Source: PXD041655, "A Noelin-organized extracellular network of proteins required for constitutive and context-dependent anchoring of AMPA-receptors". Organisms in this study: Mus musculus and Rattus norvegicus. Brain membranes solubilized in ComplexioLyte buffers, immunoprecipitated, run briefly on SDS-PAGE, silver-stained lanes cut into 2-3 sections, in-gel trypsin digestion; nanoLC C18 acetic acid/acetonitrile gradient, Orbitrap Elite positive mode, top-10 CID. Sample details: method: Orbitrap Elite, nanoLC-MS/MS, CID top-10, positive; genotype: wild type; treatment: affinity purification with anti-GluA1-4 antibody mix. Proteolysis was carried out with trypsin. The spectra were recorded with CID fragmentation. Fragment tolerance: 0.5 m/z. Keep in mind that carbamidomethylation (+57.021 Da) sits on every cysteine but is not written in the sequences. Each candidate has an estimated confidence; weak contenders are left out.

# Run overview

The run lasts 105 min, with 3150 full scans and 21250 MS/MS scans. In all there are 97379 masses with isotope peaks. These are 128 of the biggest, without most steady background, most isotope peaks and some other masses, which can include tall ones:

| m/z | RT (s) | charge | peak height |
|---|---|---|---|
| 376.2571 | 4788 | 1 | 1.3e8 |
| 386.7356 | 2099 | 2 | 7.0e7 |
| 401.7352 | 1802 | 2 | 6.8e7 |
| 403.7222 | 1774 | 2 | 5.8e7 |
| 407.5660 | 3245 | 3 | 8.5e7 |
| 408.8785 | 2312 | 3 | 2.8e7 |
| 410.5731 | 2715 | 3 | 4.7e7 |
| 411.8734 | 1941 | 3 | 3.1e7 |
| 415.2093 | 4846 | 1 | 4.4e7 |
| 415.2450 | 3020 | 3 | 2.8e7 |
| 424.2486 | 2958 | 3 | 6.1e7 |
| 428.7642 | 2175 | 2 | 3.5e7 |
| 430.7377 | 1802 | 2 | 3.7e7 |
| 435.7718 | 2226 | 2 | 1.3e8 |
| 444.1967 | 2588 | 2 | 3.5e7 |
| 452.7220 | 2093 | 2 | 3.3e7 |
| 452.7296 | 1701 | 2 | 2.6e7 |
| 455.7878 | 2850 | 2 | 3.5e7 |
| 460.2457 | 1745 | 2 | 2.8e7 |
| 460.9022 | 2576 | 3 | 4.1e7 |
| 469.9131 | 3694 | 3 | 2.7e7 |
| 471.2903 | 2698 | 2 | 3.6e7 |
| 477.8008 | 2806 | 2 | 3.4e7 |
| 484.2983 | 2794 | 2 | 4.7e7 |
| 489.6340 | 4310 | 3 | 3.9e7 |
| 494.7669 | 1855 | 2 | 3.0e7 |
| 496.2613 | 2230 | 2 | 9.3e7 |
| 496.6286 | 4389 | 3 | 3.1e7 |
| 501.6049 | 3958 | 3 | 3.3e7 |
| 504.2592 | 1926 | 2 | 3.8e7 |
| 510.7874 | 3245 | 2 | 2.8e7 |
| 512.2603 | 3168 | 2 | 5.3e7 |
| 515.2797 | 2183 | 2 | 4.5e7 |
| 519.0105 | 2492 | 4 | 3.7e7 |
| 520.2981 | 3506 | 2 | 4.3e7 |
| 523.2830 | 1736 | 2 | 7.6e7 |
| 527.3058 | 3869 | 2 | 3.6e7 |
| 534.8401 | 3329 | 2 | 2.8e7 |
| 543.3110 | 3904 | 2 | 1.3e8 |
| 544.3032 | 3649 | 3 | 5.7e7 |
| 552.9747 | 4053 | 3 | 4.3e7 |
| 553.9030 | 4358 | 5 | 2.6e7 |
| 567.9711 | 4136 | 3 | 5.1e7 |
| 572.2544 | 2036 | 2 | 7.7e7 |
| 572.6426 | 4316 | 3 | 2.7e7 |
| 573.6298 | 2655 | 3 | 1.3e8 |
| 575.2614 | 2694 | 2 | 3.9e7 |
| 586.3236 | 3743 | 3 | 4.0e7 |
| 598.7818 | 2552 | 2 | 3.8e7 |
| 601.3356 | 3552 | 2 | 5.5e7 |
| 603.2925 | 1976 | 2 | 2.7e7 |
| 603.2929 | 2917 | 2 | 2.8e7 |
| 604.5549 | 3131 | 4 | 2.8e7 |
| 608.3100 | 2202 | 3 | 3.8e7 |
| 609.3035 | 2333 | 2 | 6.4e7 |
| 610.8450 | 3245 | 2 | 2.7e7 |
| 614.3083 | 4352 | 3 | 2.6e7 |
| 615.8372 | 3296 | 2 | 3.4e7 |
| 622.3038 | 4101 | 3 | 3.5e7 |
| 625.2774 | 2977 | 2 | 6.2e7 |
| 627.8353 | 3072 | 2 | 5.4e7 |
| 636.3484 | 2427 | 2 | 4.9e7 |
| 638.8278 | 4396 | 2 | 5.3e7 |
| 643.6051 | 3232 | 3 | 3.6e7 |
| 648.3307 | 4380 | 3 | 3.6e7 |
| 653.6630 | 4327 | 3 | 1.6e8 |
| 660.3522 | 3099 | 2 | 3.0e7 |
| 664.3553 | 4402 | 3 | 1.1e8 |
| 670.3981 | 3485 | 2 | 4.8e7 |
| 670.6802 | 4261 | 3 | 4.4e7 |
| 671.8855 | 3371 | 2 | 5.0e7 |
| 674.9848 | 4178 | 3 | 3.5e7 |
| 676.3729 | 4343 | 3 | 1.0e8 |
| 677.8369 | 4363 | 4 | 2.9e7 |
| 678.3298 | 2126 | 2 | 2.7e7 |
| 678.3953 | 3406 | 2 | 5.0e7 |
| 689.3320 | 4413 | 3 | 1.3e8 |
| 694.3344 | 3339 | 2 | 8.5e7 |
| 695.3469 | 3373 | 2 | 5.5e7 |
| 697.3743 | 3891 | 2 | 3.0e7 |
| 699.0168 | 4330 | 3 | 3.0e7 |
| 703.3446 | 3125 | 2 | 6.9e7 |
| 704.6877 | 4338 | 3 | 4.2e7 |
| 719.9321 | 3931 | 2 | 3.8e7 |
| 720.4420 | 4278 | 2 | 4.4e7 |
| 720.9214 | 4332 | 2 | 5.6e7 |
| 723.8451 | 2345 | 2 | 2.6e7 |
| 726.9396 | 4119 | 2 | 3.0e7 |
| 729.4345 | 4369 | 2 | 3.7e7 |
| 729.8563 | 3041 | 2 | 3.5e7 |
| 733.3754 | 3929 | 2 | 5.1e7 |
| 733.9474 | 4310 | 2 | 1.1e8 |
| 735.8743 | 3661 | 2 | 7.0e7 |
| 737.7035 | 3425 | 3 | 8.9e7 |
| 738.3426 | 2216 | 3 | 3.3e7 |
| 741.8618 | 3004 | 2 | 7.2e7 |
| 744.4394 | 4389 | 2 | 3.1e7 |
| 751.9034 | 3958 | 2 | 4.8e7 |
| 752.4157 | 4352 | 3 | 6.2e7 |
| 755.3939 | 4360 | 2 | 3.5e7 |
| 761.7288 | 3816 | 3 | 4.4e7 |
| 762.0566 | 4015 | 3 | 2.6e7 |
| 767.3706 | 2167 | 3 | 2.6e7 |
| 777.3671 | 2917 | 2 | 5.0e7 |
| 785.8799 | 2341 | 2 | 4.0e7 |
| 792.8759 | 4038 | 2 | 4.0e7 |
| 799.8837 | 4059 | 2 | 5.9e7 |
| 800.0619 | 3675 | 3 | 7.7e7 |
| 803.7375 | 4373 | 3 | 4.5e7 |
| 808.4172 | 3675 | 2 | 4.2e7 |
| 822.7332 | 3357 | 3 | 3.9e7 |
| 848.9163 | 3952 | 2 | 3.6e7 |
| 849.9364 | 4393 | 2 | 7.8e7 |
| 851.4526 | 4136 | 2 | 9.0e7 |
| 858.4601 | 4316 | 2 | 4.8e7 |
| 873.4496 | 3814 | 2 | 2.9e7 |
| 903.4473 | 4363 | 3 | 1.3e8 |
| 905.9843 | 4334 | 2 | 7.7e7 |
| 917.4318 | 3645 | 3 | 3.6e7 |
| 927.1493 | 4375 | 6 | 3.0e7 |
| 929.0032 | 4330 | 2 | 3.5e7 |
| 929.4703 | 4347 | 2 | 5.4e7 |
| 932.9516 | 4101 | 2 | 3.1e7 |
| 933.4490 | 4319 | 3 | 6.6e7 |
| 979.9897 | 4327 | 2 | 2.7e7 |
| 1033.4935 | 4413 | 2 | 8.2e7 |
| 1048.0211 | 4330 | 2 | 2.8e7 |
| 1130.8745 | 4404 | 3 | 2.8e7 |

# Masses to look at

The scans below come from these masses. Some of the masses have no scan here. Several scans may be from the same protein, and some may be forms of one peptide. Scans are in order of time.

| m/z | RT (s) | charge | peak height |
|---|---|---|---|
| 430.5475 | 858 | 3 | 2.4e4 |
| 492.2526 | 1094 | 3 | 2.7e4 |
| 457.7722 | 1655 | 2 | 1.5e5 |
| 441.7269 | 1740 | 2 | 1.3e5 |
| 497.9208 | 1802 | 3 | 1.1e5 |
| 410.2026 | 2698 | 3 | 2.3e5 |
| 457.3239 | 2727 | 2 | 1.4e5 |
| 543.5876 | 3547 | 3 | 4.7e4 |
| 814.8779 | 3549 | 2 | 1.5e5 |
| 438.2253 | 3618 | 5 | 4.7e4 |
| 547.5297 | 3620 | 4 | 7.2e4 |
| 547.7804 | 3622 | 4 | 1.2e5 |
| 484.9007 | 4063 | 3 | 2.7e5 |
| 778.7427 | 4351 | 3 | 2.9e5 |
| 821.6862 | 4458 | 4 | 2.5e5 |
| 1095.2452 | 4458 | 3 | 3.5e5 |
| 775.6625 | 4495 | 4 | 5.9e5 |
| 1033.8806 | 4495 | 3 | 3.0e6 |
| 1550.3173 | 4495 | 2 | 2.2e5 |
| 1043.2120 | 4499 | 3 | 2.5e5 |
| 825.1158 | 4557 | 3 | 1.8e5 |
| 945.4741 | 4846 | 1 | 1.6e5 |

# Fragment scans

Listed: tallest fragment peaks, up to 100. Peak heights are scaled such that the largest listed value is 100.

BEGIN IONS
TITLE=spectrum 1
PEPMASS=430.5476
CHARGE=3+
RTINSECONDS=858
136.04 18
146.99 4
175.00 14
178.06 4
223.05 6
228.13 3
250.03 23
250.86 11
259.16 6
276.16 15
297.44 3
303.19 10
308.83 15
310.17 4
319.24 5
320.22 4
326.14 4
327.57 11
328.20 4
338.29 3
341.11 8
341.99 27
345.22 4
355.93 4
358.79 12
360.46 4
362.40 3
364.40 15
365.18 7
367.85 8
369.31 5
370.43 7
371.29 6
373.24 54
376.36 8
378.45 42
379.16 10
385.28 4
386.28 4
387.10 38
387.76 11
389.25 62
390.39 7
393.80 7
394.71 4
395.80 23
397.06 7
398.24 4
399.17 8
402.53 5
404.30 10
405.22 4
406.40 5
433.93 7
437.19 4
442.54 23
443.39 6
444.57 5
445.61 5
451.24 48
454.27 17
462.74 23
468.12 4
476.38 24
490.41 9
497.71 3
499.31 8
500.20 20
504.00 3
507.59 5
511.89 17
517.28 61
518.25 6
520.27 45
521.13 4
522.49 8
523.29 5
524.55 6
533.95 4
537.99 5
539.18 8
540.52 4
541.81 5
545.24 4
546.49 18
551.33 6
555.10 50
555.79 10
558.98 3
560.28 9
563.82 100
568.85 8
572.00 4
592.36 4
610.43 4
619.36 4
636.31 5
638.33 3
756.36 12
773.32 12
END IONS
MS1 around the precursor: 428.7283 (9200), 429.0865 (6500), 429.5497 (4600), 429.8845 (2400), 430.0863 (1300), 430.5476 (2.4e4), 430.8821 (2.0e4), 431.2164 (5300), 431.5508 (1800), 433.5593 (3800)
ID: YSDRNHQITR
Confidence: firm
Protein: Protein furry homolog (Fry, E9Q8I9)
Assignments: immonium Y at 136.04, y1 at 175.00, y2 at 276.16, y5^2 at 327.57, b6^2 at 387.10, y3 at 389.25, y3+i at 390.39, b7^2 at 451.24, y7^2 at 462.74, y4-NH3 at 500.20, y4 at 517.28, y4+i at 518.25, y8^2 at 520.27, y9^2 at 563.82, b6 at 773.32

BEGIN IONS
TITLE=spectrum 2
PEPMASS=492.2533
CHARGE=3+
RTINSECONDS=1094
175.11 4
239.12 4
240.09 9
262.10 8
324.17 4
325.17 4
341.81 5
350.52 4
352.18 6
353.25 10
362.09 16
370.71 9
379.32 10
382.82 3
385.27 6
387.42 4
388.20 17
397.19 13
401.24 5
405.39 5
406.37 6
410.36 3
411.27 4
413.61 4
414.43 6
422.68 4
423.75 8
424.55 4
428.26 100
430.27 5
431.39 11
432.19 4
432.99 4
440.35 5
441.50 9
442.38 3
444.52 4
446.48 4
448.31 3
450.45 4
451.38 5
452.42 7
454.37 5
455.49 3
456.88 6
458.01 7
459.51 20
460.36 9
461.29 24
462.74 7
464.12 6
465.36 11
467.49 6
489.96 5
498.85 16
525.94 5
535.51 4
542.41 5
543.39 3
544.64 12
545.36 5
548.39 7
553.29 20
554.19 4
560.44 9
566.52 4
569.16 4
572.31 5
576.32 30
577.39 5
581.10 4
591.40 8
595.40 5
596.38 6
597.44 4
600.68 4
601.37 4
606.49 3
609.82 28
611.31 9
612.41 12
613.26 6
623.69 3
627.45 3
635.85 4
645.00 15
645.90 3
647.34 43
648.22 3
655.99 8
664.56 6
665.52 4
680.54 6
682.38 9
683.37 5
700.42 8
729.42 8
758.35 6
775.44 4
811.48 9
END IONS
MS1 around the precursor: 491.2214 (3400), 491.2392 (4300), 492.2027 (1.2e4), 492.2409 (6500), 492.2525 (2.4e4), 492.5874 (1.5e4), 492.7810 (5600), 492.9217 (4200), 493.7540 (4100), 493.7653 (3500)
ID: QQLKDSQADVSQK
Confidence: firm
Protein: Leucine zipper putative tumor suppressor 3 (Lzts3, A2AHG0)
Assignments: b2-NH3 at 240.09, b3-NH3 at 353.25, y3 at 362.09, y7-H2O^2 at 379.32, y7^2 at 388.20, y4 at 461.29, b9-H2O^2 at 498.85, y10^2 at 553.29, y5 at 576.32, y5+i at 577.39, y11^2 at 609.82, y6 at 647.34, y6+i at 648.22, b12-H2O^2 at 655.99, b6-H2O at 682.38, b6 at 700.42, y7 at 775.44

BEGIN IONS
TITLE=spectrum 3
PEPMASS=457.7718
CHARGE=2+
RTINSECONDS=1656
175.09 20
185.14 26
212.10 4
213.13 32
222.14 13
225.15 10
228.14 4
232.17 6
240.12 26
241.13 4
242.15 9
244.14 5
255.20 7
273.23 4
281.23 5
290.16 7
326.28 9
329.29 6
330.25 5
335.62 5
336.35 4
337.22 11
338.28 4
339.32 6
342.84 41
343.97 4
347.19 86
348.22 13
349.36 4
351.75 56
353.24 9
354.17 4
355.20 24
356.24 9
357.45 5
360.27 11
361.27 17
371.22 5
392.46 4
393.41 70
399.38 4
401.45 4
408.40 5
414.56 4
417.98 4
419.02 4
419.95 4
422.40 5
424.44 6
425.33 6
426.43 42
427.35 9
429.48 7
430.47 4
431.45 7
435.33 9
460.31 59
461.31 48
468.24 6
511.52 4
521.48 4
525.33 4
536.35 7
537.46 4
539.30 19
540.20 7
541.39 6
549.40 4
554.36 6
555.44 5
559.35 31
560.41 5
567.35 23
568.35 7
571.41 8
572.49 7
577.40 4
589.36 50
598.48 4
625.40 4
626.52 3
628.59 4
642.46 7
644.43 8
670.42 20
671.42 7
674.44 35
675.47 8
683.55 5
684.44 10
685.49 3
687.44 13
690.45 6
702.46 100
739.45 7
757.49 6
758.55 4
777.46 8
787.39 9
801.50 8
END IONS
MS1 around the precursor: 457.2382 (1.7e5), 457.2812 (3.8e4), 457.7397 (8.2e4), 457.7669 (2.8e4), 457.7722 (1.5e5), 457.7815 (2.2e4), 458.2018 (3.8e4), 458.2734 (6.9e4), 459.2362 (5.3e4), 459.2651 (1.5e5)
ID: LVIQTQGR
Confidence: firm
Protein: Protein furry homolog (Fry, E9Q8I9)
Assignments: y1 at 175.09, a2 at 185.14, b2 at 213.13, y2 at 232.17, b3 at 326.28, y6^2 at 351.75, y3 at 360.27, y4 at 461.31, y5 at 589.36, b6 at 683.55, y6-H2O at 684.44, y6 at 702.46, y7 at 801.50

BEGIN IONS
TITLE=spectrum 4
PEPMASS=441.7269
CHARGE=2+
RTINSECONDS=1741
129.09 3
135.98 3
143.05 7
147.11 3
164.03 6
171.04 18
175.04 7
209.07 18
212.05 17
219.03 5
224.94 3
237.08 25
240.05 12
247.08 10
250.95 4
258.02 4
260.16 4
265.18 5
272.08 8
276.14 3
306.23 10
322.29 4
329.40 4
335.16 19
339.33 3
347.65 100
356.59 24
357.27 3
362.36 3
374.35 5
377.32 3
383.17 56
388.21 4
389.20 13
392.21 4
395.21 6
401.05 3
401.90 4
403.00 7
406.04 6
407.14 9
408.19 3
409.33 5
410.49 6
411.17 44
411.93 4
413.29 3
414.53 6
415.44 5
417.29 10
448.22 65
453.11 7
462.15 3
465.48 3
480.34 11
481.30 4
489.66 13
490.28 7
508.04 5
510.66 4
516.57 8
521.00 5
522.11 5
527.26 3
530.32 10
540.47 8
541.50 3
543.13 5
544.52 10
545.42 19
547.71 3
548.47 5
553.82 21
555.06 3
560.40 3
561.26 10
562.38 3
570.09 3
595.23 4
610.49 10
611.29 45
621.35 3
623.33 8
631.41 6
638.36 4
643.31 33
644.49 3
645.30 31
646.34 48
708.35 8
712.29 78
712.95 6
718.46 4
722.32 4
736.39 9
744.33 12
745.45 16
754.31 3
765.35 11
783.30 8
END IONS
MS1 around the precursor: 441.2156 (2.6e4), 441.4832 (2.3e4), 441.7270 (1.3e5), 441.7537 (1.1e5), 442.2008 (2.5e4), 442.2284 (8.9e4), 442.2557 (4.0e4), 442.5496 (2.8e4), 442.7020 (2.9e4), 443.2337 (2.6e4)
ID: VATYLCR
Confidence: firm
Protein: Protein furry homolog (Fry, E9Q8I9)
Assignments: immonium Y at 135.98, b2 at 171.04, y1 at 175.04, b3 at 272.08, y4^2 at 306.23, y2 at 335.16, y5^2 at 356.59, b4-H2O at 417.29, y3 at 448.22, b5-H2O at 530.32, y4 at 611.29, b6 at 708.35, y5 at 712.29, y6-H2O at 765.35, y6 at 783.30

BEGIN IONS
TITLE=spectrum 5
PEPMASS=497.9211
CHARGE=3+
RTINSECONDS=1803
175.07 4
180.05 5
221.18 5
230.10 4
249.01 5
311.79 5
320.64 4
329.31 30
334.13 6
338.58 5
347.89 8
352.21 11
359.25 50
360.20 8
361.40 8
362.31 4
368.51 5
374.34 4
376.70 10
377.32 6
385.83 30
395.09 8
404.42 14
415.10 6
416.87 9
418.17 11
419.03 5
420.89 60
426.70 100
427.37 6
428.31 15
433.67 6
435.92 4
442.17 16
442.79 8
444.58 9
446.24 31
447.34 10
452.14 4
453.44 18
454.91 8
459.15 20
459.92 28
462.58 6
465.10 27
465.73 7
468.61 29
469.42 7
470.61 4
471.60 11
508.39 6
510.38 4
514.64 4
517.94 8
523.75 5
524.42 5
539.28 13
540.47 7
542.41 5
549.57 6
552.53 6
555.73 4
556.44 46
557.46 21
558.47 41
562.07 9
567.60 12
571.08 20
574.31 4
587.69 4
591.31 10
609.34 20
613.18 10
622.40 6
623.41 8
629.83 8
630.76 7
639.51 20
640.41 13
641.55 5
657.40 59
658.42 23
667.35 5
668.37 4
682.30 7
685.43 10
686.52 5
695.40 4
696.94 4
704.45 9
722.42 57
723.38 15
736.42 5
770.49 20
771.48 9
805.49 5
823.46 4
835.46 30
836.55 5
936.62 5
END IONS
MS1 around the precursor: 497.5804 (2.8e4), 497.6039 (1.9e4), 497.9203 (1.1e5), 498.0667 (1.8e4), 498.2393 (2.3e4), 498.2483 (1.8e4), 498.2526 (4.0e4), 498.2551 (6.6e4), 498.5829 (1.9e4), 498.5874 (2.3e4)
ID: VDHGAEIIT[Dehydrated]QSPSR
Confidence: tentative
Close rivals: VDHGAEIITQS[Dehydrated]PSR - speculative
Same sequence; the site is what is uncertain.
Protein: Microtubule-associated protein 2 (Map2, P20357), if the peptide is right
Assignments (first sequence): y6^2 at 329.31, b3 at 352.21, y3 at 359.25, y3+i at 360.20, y7^2 at 385.83, b8^2 at 418.17, y12^3 at 426.70, y4-H2O at 428.31, y8^2 at 442.17, y4 at 446.24, y4+i at 447.34, b9^2 at 459.92, y10^2 at 542.41, b11-H2O^2 at 558.47, b11^2 at 567.60, y11^2 at 571.08, y5 at 574.31, b6-H2O at 591.31, b6 at 609.34, y12^2 at 639.51, y6 at 657.40, y6+i at 658.42, y13^2 at 696.94, b7 at 722.42, b7+i at 723.38, y7 at 770.49, y7+i at 771.48, b8 at 835.46, b8+i at 836.55

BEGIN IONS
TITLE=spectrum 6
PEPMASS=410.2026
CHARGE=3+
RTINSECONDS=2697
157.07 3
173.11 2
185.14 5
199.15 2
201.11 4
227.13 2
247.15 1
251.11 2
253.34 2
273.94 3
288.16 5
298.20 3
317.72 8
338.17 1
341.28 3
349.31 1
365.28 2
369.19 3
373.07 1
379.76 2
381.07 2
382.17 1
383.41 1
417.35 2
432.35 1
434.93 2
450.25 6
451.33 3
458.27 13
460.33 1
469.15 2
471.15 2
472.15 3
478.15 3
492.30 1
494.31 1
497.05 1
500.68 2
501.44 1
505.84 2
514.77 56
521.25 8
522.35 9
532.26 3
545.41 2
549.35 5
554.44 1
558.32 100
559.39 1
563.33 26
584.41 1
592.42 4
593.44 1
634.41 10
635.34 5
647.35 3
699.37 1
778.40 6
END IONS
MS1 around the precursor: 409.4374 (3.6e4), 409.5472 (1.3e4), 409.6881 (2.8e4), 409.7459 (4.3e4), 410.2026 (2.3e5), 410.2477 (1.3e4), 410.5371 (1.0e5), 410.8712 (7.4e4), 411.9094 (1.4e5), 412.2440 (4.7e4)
ID: LSIHMDDELR
Confidence: firm
Protein: Protein furry homolog (Fry, E9Q8I9)
Assignments: a2 at 173.11, b2 at 201.11, y2 at 288.16, y7^2 at 458.27, b8^2 at 471.15, y8^2 at 514.77, y4 at 532.26, y9^2 at 558.32, y5 at 647.35, y6 at 778.40

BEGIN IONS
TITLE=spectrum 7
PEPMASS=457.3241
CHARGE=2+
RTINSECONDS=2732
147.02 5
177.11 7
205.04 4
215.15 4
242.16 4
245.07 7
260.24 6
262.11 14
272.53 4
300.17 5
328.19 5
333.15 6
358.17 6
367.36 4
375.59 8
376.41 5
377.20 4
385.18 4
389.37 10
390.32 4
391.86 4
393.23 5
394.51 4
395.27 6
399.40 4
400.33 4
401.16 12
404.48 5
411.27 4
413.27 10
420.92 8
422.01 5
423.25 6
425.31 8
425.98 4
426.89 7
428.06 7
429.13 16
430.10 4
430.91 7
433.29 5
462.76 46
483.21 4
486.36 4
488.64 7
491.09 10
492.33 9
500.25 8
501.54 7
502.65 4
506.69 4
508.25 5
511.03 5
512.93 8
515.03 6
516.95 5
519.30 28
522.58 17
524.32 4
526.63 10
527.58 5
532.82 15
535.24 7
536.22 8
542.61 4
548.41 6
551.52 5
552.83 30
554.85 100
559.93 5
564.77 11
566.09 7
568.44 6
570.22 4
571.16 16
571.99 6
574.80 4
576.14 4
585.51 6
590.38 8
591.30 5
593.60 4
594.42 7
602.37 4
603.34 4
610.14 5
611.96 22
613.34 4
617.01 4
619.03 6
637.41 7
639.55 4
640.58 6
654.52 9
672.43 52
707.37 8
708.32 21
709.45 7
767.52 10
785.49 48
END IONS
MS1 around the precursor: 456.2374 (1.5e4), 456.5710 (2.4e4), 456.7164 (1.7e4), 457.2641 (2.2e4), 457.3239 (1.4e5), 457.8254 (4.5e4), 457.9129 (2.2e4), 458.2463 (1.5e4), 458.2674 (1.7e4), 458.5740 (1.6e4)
ID: KLSVLILK
Confidence: good
Protein: Protein furry homolog (Fry, E9Q8I9)
Assignments: y1 at 147.02, y2 at 260.24, b4-NH3 at 411.27, y4 at 486.36, b5-NH3 at 524.32, b6-NH3 at 637.41, b6 at 654.52, y6 at 672.43, b7 at 767.52, y7 at 785.49

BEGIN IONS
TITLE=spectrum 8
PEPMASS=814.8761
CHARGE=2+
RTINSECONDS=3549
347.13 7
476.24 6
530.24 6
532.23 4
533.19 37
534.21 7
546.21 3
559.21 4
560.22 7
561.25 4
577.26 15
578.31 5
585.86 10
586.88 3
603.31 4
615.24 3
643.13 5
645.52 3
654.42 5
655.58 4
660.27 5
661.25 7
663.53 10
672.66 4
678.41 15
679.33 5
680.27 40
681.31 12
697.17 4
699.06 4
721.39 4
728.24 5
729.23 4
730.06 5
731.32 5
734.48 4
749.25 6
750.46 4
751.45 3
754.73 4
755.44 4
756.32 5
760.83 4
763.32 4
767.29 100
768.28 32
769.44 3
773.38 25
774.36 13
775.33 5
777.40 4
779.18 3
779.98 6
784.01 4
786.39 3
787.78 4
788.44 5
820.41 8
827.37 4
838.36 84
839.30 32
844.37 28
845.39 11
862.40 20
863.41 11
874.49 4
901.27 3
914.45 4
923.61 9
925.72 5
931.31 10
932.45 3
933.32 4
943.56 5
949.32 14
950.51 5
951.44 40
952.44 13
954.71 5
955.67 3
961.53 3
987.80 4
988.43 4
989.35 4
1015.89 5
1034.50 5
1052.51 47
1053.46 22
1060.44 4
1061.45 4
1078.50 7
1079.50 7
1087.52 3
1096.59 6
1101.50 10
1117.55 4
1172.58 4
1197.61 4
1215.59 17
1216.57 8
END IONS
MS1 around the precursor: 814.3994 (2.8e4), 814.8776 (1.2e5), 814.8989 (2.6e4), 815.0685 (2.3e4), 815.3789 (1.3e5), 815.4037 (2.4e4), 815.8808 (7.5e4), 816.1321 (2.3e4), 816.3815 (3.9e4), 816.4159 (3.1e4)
ID: GLDQYTLASFGEGDR
Confidence: firm
Protein: Protein furry homolog (Fry, E9Q8I9)
Assignments: y3 at 347.13, y4 at 476.24, y5 at 533.19, y5+i at 534.21, b5-H2O at 559.21, b5-NH3 at 560.22, b5-NH3+i at 561.25, b5 at 577.26, b5+i at 578.31, b6-H2O at 660.27, b6-NH3 at 661.25, y12-H2O^2 at 663.53, b6 at 678.41, b6+i at 679.33, y6 at 680.27, y6+i at 681.31, y7 at 767.29, y7+i at 768.28, b7-H2O at 773.38, y8-H2O at 820.41, y8 at 838.36, y8+i at 839.30, b8-H2O at 844.37, b8 at 862.40, b8+i at 863.41, b9 at 949.32, b9+i at 950.51, y9 at 951.44, y9+i at 952.44, y10-H2O at 1034.50, y10 at 1052.51, y10+i at 1053.46, b10-H2O at 1078.50, b10 at 1096.59, y11-H2O at 1197.61, y11 at 1215.59, y11+i at 1216.57

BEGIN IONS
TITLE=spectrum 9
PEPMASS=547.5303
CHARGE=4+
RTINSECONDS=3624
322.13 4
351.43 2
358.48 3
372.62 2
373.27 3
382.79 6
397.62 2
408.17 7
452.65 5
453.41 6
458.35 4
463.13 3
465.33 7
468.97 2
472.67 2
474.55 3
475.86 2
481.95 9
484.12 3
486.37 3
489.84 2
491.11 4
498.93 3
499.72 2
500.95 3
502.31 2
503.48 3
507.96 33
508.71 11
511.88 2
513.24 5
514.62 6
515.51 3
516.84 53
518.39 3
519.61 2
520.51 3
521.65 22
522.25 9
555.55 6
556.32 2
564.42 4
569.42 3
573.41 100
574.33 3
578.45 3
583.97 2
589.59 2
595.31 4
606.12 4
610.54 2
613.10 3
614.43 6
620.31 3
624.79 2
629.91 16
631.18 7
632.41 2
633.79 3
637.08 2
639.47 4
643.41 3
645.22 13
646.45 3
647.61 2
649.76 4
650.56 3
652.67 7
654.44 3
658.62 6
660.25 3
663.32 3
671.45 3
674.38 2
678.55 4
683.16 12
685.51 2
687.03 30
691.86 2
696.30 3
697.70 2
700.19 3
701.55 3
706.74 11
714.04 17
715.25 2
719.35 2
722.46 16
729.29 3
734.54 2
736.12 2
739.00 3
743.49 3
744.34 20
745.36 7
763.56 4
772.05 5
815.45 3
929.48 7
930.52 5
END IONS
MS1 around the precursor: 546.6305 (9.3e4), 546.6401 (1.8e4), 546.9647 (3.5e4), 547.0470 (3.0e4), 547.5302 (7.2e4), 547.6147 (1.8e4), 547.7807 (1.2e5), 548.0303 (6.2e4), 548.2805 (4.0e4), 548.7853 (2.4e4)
ID: AHFSAMVANLIQCVPVHHR
Confidence: firm
Protein: Protein furry homolog (Fry, E9Q8I9)
Assignments: y12^3 at 481.95, y8^2 at 516.84, b10^2 at 521.65, y9^2 at 573.41, y10^2 at 629.91, b6 or y5 at 645.22, y11^2 at 687.03, b13^2 or y12^2 at 722.46, y6 or b7 at 744.34, b8 at 815.45

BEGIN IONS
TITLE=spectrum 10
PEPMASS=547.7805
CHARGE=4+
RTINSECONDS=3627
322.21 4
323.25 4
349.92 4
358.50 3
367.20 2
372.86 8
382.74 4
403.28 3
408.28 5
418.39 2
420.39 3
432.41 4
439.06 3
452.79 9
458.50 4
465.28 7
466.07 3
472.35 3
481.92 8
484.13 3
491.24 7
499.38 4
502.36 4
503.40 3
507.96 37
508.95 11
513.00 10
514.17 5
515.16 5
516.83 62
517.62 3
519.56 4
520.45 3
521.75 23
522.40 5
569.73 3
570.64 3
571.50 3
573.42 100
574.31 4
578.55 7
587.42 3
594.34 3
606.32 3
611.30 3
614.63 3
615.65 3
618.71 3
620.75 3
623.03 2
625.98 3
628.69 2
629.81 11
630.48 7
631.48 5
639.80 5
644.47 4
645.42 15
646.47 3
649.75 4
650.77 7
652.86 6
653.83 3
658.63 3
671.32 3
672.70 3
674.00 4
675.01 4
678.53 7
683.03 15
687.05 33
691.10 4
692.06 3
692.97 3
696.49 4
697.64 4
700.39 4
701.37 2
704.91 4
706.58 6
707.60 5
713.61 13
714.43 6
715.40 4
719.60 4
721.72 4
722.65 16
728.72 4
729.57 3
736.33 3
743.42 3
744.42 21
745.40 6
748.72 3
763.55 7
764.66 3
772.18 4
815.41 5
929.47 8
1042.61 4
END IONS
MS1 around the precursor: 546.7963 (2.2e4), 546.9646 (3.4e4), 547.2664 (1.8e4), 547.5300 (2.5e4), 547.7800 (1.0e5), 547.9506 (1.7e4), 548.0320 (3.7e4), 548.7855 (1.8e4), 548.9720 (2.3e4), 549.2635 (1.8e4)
ID: AHFSAMVANLIQCVPVHHR as its M+1 isotope
Confidence: firm
Protein: Protein furry homolog (Fry, E9Q8I9)
Assignments: y7^2 at 452.79, b10-H2O^2 at 513.00, y8^2 at 516.83, b10^2 at 521.75, y9^2 at 573.42, y10^2 at 629.81, y5 at 645.42, y5+i at 646.47, y11^2 at 687.05, b13-H2O^2 or y12-H2O^2 at 713.61, y12^2 or b13^2 at 722.65, b7 or y6 at 744.42, b8 at 815.41, b9 at 929.47, b10 at 1042.61

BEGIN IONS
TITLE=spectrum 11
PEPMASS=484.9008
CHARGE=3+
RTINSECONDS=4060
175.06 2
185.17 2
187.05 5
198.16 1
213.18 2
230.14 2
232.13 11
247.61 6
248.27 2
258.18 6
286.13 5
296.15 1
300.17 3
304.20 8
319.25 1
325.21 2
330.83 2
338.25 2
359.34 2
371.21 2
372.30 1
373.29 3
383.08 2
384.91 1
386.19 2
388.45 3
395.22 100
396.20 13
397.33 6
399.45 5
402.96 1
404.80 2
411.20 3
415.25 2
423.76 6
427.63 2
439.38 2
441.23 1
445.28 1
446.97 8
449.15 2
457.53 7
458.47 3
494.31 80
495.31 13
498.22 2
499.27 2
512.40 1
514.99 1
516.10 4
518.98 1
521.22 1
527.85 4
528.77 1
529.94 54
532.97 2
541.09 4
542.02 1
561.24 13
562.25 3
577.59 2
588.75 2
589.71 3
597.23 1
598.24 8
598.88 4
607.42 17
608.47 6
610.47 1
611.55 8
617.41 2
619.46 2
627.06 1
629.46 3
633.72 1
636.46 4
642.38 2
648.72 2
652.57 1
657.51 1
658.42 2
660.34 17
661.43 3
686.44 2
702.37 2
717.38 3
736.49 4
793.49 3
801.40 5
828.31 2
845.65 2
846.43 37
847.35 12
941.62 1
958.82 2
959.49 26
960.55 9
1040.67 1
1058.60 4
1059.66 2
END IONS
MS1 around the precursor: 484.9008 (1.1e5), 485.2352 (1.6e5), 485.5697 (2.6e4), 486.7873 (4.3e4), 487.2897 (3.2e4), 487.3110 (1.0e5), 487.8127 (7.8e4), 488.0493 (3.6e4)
ID: ELQSWEWVYGR
Confidence: good
Protein: Lipoyl amidotransferase LIPT1, mitochondrial (Lipt1, Q8VCM4)
Assignments: y2 at 232.13, b3 at 371.21, y3 at 395.22, y3+i at 396.20, y4 at 494.31, y4+i at 495.31, b8^2 at 529.94, b9^2 at 611.55, b7 at 959.49, b7+i at 960.55, b8 at 1058.60, b8+i at 1059.66

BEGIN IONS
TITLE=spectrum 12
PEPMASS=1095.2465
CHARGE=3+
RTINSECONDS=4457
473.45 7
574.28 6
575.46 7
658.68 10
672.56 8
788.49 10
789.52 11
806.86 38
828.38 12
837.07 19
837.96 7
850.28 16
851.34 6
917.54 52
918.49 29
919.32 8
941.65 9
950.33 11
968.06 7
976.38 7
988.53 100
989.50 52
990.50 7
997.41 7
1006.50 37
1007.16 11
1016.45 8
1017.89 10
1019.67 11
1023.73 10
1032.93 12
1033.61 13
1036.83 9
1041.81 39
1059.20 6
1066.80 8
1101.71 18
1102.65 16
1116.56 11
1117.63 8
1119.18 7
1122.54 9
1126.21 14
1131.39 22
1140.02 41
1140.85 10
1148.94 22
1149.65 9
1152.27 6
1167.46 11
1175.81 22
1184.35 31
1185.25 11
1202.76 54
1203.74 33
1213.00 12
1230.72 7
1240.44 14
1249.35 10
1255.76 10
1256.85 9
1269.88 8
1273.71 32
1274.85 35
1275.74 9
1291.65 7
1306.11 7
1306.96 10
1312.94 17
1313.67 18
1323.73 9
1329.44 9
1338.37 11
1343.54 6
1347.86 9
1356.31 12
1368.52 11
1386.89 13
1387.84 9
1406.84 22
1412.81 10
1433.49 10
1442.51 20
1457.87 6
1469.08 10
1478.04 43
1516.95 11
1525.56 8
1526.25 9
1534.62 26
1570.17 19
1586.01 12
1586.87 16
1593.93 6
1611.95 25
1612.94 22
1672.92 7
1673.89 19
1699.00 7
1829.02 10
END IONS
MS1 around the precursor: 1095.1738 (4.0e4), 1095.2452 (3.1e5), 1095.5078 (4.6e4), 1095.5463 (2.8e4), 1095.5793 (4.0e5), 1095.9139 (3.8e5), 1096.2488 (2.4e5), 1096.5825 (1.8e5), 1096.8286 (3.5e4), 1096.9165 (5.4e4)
ID: RLSNVSSSGS[Formyl]INLLESPQLATLAEDVTAALAK
Confidence: speculative
Close rivals: RLSNVSSS[Formyl]GSINLLESPQLATLAEDVTAALAK - speculative; RLSNVSS[Formyl]SGSINLLESPQLATLAEDVTAALAK - speculative; RLSNVS[Formyl]SSGSINLLESPQLATLAEDVTAALAK - speculative
Same sequence; the site is what is uncertain.
Protein: Microtubule-associated protein 2 (Map2, P20357), if the peptide is right
Assignments (first sequence): y5 at 473.45, y6 at 574.28, b13^2 at 672.56, y8 at 788.49, y16^2 at 806.86, b16^2 at 837.07, y17^2 at 850.28, y9 at 917.54, y9+i at 918.49, y10 at 988.53, y10+i at 989.50, b19^2 at 1006.50, b20^2 at 1041.81, y11 at 1101.71, b11 at 1116.56, b11+i at 1117.63, b22^2 at 1148.94, b23^2 at 1184.35, y12 at 1202.76, y12+i at 1203.74, b12 at 1230.72, y13-H2O at 1255.76, y13-H2O+i at 1256.85, y13 at 1273.71, b25^2 at 1306.11, y14 at 1386.89, y14+i at 1387.84, y16-H2O at 1593.93, y16 at 1611.95, y16+i at 1612.94, b16 at 1672.92, y17 at 1699.00

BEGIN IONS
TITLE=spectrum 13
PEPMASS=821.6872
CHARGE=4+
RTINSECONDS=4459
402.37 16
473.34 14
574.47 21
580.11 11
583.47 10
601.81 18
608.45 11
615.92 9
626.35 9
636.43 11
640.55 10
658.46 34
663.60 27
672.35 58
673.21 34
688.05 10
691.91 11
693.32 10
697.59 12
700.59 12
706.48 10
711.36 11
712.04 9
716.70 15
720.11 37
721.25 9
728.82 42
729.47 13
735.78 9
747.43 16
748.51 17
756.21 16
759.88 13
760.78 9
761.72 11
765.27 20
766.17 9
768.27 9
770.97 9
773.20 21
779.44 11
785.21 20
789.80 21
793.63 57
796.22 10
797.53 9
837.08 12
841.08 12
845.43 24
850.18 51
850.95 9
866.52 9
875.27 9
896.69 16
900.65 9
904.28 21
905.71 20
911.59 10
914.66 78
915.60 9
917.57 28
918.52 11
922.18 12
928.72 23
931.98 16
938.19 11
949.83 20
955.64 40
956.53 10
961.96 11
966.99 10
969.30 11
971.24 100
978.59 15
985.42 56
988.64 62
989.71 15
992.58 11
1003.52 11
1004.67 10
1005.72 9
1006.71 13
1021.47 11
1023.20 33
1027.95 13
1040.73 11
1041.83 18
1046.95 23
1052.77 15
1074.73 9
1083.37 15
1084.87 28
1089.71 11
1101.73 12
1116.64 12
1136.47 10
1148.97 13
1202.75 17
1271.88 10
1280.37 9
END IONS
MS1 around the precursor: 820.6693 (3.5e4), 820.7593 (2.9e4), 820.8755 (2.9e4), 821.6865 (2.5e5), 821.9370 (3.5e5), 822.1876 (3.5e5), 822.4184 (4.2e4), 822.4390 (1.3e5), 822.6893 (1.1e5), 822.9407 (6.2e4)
ID: RLSNVSS[Formyl]SGSINLLESPQLATLAEDVTAALAK
Confidence: speculative
Close rivals: RLSNVSSS[Formyl]GSINLLESPQLATLAEDVTAALAK - speculative; RLS[Formyl]NVSSSGSINLLESPQLATLAEDVTAALAK - speculative; RLSNVS[Formyl]SSGSINLLESPQLATLAEDVTAALAK - speculative
Same sequence; the site is what is uncertain.
Protein: Microtubule-associated protein 2 (Map2, P20357), if the peptide is right
Assignments (first sequence): y4 at 402.37, y5 at 473.34, y6 at 574.47, b13^2 at 672.35, b14^2 at 728.82, b15^2 at 793.63, b16^2 at 837.08, y17^2 at 850.18, y18^2 at 914.66, y9 at 917.57, y9+i at 918.52, b18^2 at 949.83, y19^2 at 971.24, y10 at 988.64, y10+i at 989.71, b10 at 1003.52, y20^2 at 1027.95, b20^2 at 1041.83, y21^2 at 1084.87, y11 at 1101.73, b11 at 1116.64, b22^2 at 1148.97, y12 at 1202.75

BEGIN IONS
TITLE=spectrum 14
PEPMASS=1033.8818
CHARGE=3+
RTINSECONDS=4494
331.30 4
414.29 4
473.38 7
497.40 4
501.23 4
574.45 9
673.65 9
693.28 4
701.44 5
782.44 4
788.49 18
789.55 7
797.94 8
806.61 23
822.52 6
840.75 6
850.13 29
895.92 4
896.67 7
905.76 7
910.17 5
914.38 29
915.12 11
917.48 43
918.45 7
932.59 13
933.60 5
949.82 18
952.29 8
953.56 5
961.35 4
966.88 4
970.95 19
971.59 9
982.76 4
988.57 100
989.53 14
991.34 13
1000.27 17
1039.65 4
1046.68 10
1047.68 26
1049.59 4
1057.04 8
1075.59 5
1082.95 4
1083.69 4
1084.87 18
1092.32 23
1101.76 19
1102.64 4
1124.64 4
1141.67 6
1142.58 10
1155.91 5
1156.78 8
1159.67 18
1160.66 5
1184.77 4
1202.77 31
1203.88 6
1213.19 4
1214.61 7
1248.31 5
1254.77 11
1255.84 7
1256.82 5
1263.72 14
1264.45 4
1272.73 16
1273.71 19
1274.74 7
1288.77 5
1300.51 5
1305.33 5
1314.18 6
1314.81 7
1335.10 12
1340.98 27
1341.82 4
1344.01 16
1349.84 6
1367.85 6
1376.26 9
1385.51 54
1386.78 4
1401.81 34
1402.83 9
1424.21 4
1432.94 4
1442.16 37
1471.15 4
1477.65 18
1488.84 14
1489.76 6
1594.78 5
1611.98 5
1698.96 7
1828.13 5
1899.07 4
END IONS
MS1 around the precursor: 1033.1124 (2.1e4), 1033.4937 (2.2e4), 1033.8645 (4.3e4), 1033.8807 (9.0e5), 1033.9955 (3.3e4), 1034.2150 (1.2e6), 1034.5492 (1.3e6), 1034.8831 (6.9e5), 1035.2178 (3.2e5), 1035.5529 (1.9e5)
ID: LSNVSSSGSINLLESPQLATLAEDVTAALAK
Confidence: firm
Protein: Microtubule-associated protein 2 (Map2, P20357)
Assignments: y3 at 331.30, b4 at 414.29, y5 at 473.38, b5 at 501.23, y6 at 574.45, y7 at 673.65, y8 at 788.49, y8+i at 789.55, y16-NH3^2 or y16-H2O^2 at 797.94, y16^2 at 806.61, y17^2 at 850.13, y9 at 917.48, y9+i at 918.45, b10 at 932.59, b10+i at 933.60, b19^2 at 949.82, y19^2 at 970.95, y10 at 988.57, y10+i at 989.53, b20-H2O^2 at 991.34, b20^2 at 1000.27, b11 at 1046.68, b21-H2O^2 at 1047.68, y21^2 at 1084.87, b22^2 at 1092.32, y11 at 1101.76, y11+i at 1102.64, b12-NH3 at 1142.58, b23^2 at 1156.78, b12 at 1159.67, b12+i at 1160.66, y12 at 1202.77, y12+i at 1203.88, y24^2 at 1213.19, b25-H2O^2 or b13-H2O at 1254.77, b25^2 at 1263.72, b13 at 1272.73, y13 at 1273.71, y13+i at 1274.74, b26-H2O^2 at 1305.33, b26^2 at 1314.18, b27-H2O^2 at 1340.98, y27^2 at 1344.01, b27^2 at 1349.84, b28-H2O^2 at 1376.26, b28^2 at 1385.51, y14 at 1386.78, b14 at 1401.81, b14+i at 1402.83, b29-H2O^2 at 1432.94, b29^2 at 1442.16, b30^2 at 1477.65, b15 at 1488.84, b15+i at 1489.76, y16 at 1611.98, y17 at 1698.96, y18 at 1828.13

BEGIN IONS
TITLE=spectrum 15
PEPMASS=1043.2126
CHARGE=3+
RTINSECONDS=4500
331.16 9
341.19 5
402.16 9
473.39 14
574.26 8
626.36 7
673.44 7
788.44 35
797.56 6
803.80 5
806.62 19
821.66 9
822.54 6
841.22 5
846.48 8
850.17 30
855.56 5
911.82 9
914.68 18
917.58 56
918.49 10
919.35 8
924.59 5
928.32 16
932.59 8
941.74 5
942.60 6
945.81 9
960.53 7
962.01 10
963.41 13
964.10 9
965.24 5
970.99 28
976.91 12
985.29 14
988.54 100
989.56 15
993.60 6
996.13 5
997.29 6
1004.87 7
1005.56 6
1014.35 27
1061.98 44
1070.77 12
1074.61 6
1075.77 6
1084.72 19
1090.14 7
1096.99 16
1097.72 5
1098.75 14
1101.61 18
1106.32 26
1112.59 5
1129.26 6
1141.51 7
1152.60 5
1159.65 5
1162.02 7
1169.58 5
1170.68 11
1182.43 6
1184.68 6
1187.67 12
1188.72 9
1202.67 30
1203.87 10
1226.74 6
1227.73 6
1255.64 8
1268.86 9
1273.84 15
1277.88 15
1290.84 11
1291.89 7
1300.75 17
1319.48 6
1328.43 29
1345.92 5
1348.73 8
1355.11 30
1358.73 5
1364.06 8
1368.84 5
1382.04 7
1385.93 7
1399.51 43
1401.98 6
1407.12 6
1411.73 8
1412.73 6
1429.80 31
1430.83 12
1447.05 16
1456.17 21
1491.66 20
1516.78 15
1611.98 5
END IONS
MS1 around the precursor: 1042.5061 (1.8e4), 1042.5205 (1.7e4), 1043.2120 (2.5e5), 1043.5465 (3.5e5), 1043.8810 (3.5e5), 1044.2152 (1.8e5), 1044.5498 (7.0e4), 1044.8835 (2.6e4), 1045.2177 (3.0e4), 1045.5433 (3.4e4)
ID: no reliable match

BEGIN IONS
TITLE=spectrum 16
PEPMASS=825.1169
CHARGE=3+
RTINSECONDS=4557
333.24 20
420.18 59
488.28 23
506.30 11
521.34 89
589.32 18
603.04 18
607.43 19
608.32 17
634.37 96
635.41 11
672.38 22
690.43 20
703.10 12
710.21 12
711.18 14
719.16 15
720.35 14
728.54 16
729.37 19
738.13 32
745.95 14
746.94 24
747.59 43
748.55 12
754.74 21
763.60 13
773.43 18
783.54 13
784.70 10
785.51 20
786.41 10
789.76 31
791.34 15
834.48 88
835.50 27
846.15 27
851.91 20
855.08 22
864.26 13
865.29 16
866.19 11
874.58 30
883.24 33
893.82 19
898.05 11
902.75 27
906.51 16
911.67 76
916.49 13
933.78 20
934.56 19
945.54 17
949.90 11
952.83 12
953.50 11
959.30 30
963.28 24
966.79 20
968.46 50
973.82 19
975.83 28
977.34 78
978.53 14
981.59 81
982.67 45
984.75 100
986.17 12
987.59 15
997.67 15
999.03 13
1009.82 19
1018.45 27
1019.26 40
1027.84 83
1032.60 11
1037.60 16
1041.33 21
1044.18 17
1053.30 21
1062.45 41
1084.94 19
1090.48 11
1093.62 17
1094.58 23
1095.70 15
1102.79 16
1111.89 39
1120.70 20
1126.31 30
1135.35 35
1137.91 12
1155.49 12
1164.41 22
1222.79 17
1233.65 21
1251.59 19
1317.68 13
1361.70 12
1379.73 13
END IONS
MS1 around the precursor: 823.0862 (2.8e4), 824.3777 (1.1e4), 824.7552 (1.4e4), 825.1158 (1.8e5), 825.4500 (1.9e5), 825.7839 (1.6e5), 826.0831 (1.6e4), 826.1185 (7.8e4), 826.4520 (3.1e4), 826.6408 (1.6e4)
ID: GFTSLTTTDLTLQLFSLLTSVSK
Confidence: firm
Protein: Protein furry homolog (Fry, E9Q8I9)
Assignments: y3 at 333.24, y4 at 420.18, b5-H2O at 488.28, b5 at 506.30, y5 at 521.34, b6-H2O at 589.32, y6 at 634.37, y6+i at 635.41, b13^2 or b7-H2O at 690.43, y13^2 at 719.16, b14-H2O^2 at 738.13, b14^2 at 746.94, y7 at 747.59, y7+i at 748.55, y8 at 834.48, y8+i at 835.50, b17-H2O^2 at 911.67, b18^2 at 977.34, y9 at 981.59, y9+i at 982.67, y18^2 at 984.75, b19^2 at 1027.84, b10 at 1037.60, y19^2 at 1041.33, y10 at 1094.58, y10+i at 1095.70, b21-H2O^2 at 1111.89, b21^2 at 1120.70, y21^2 at 1135.35, b22^2 at 1164.41, y11 at 1222.79, b12-H2O at 1233.65, b12 at 1251.59, b13-H2O at 1361.70, b13 at 1379.73

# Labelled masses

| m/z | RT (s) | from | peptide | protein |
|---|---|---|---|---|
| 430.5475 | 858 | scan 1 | YSDRNHQITR | Fry |
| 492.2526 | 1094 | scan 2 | QQLKDSQADVSQK | Lzts3 |
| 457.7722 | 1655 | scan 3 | LVIQTQGR | Fry |
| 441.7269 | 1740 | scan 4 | VATYLCR | Fry |
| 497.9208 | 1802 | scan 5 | VDHGAEIIT[Dehydrated]QSPSR (uncertain) | Map2, if the peptide is right |
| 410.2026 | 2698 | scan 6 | LSIHMDDELR | Fry |
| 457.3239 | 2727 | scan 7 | KLSVLILK | Fry |
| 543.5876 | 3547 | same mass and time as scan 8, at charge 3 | GLDQYTLASFGEGDR | Fry |
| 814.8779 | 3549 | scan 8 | GLDQYTLASFGEGDR | Fry |
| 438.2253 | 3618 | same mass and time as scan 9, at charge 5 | AHFSAMVANLIQCVPVHHR | Fry |
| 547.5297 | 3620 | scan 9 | AHFSAMVANLIQCVPVHHR | Fry |
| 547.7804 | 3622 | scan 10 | AHFSAMVANLIQCVPVHHR as its M+1 isotope | Fry |
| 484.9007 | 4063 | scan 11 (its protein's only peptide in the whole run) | ELQSWEWVYGR | Lipt1 (rests on one peptide) |
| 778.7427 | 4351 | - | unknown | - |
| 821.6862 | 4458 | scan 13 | RLSNVSS[Formyl]SGSINLLESPQLATLAEDVTAALAK (only a guess) | Map2, if the peptide is right |
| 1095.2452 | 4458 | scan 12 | RLSNVSSSGS[Formyl]INLLESPQLATLAEDVTAALAK (only a guess) | Map2, if the peptide is right |
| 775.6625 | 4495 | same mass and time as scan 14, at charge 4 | LSNVSSSGSINLLESPQLATLAEDVTAALAK | Map2 |
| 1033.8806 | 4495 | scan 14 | LSNVSSSGSINLLESPQLATLAEDVTAALAK | Map2 |
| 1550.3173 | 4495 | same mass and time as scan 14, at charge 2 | LSNVSSSGSINLLESPQLATLAEDVTAALAK | Map2 |
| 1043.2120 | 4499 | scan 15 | unknown | - |
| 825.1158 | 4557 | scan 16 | GFTSLTTTDLTLQLFSLLTSVSK | Fry |
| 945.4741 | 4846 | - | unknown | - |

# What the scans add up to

- Scans 1, 3, 4, 6, 7, 8, 9, 10 and 16: 8 peptides of Protein furry homolog (Fry, E9Q8I9). These scans cover residues 632-641, 698-705, 758-765, 1092-1110, 1144-1153, 1478-1484, 2115-2137 and 2648-2662 of its 3020 residues.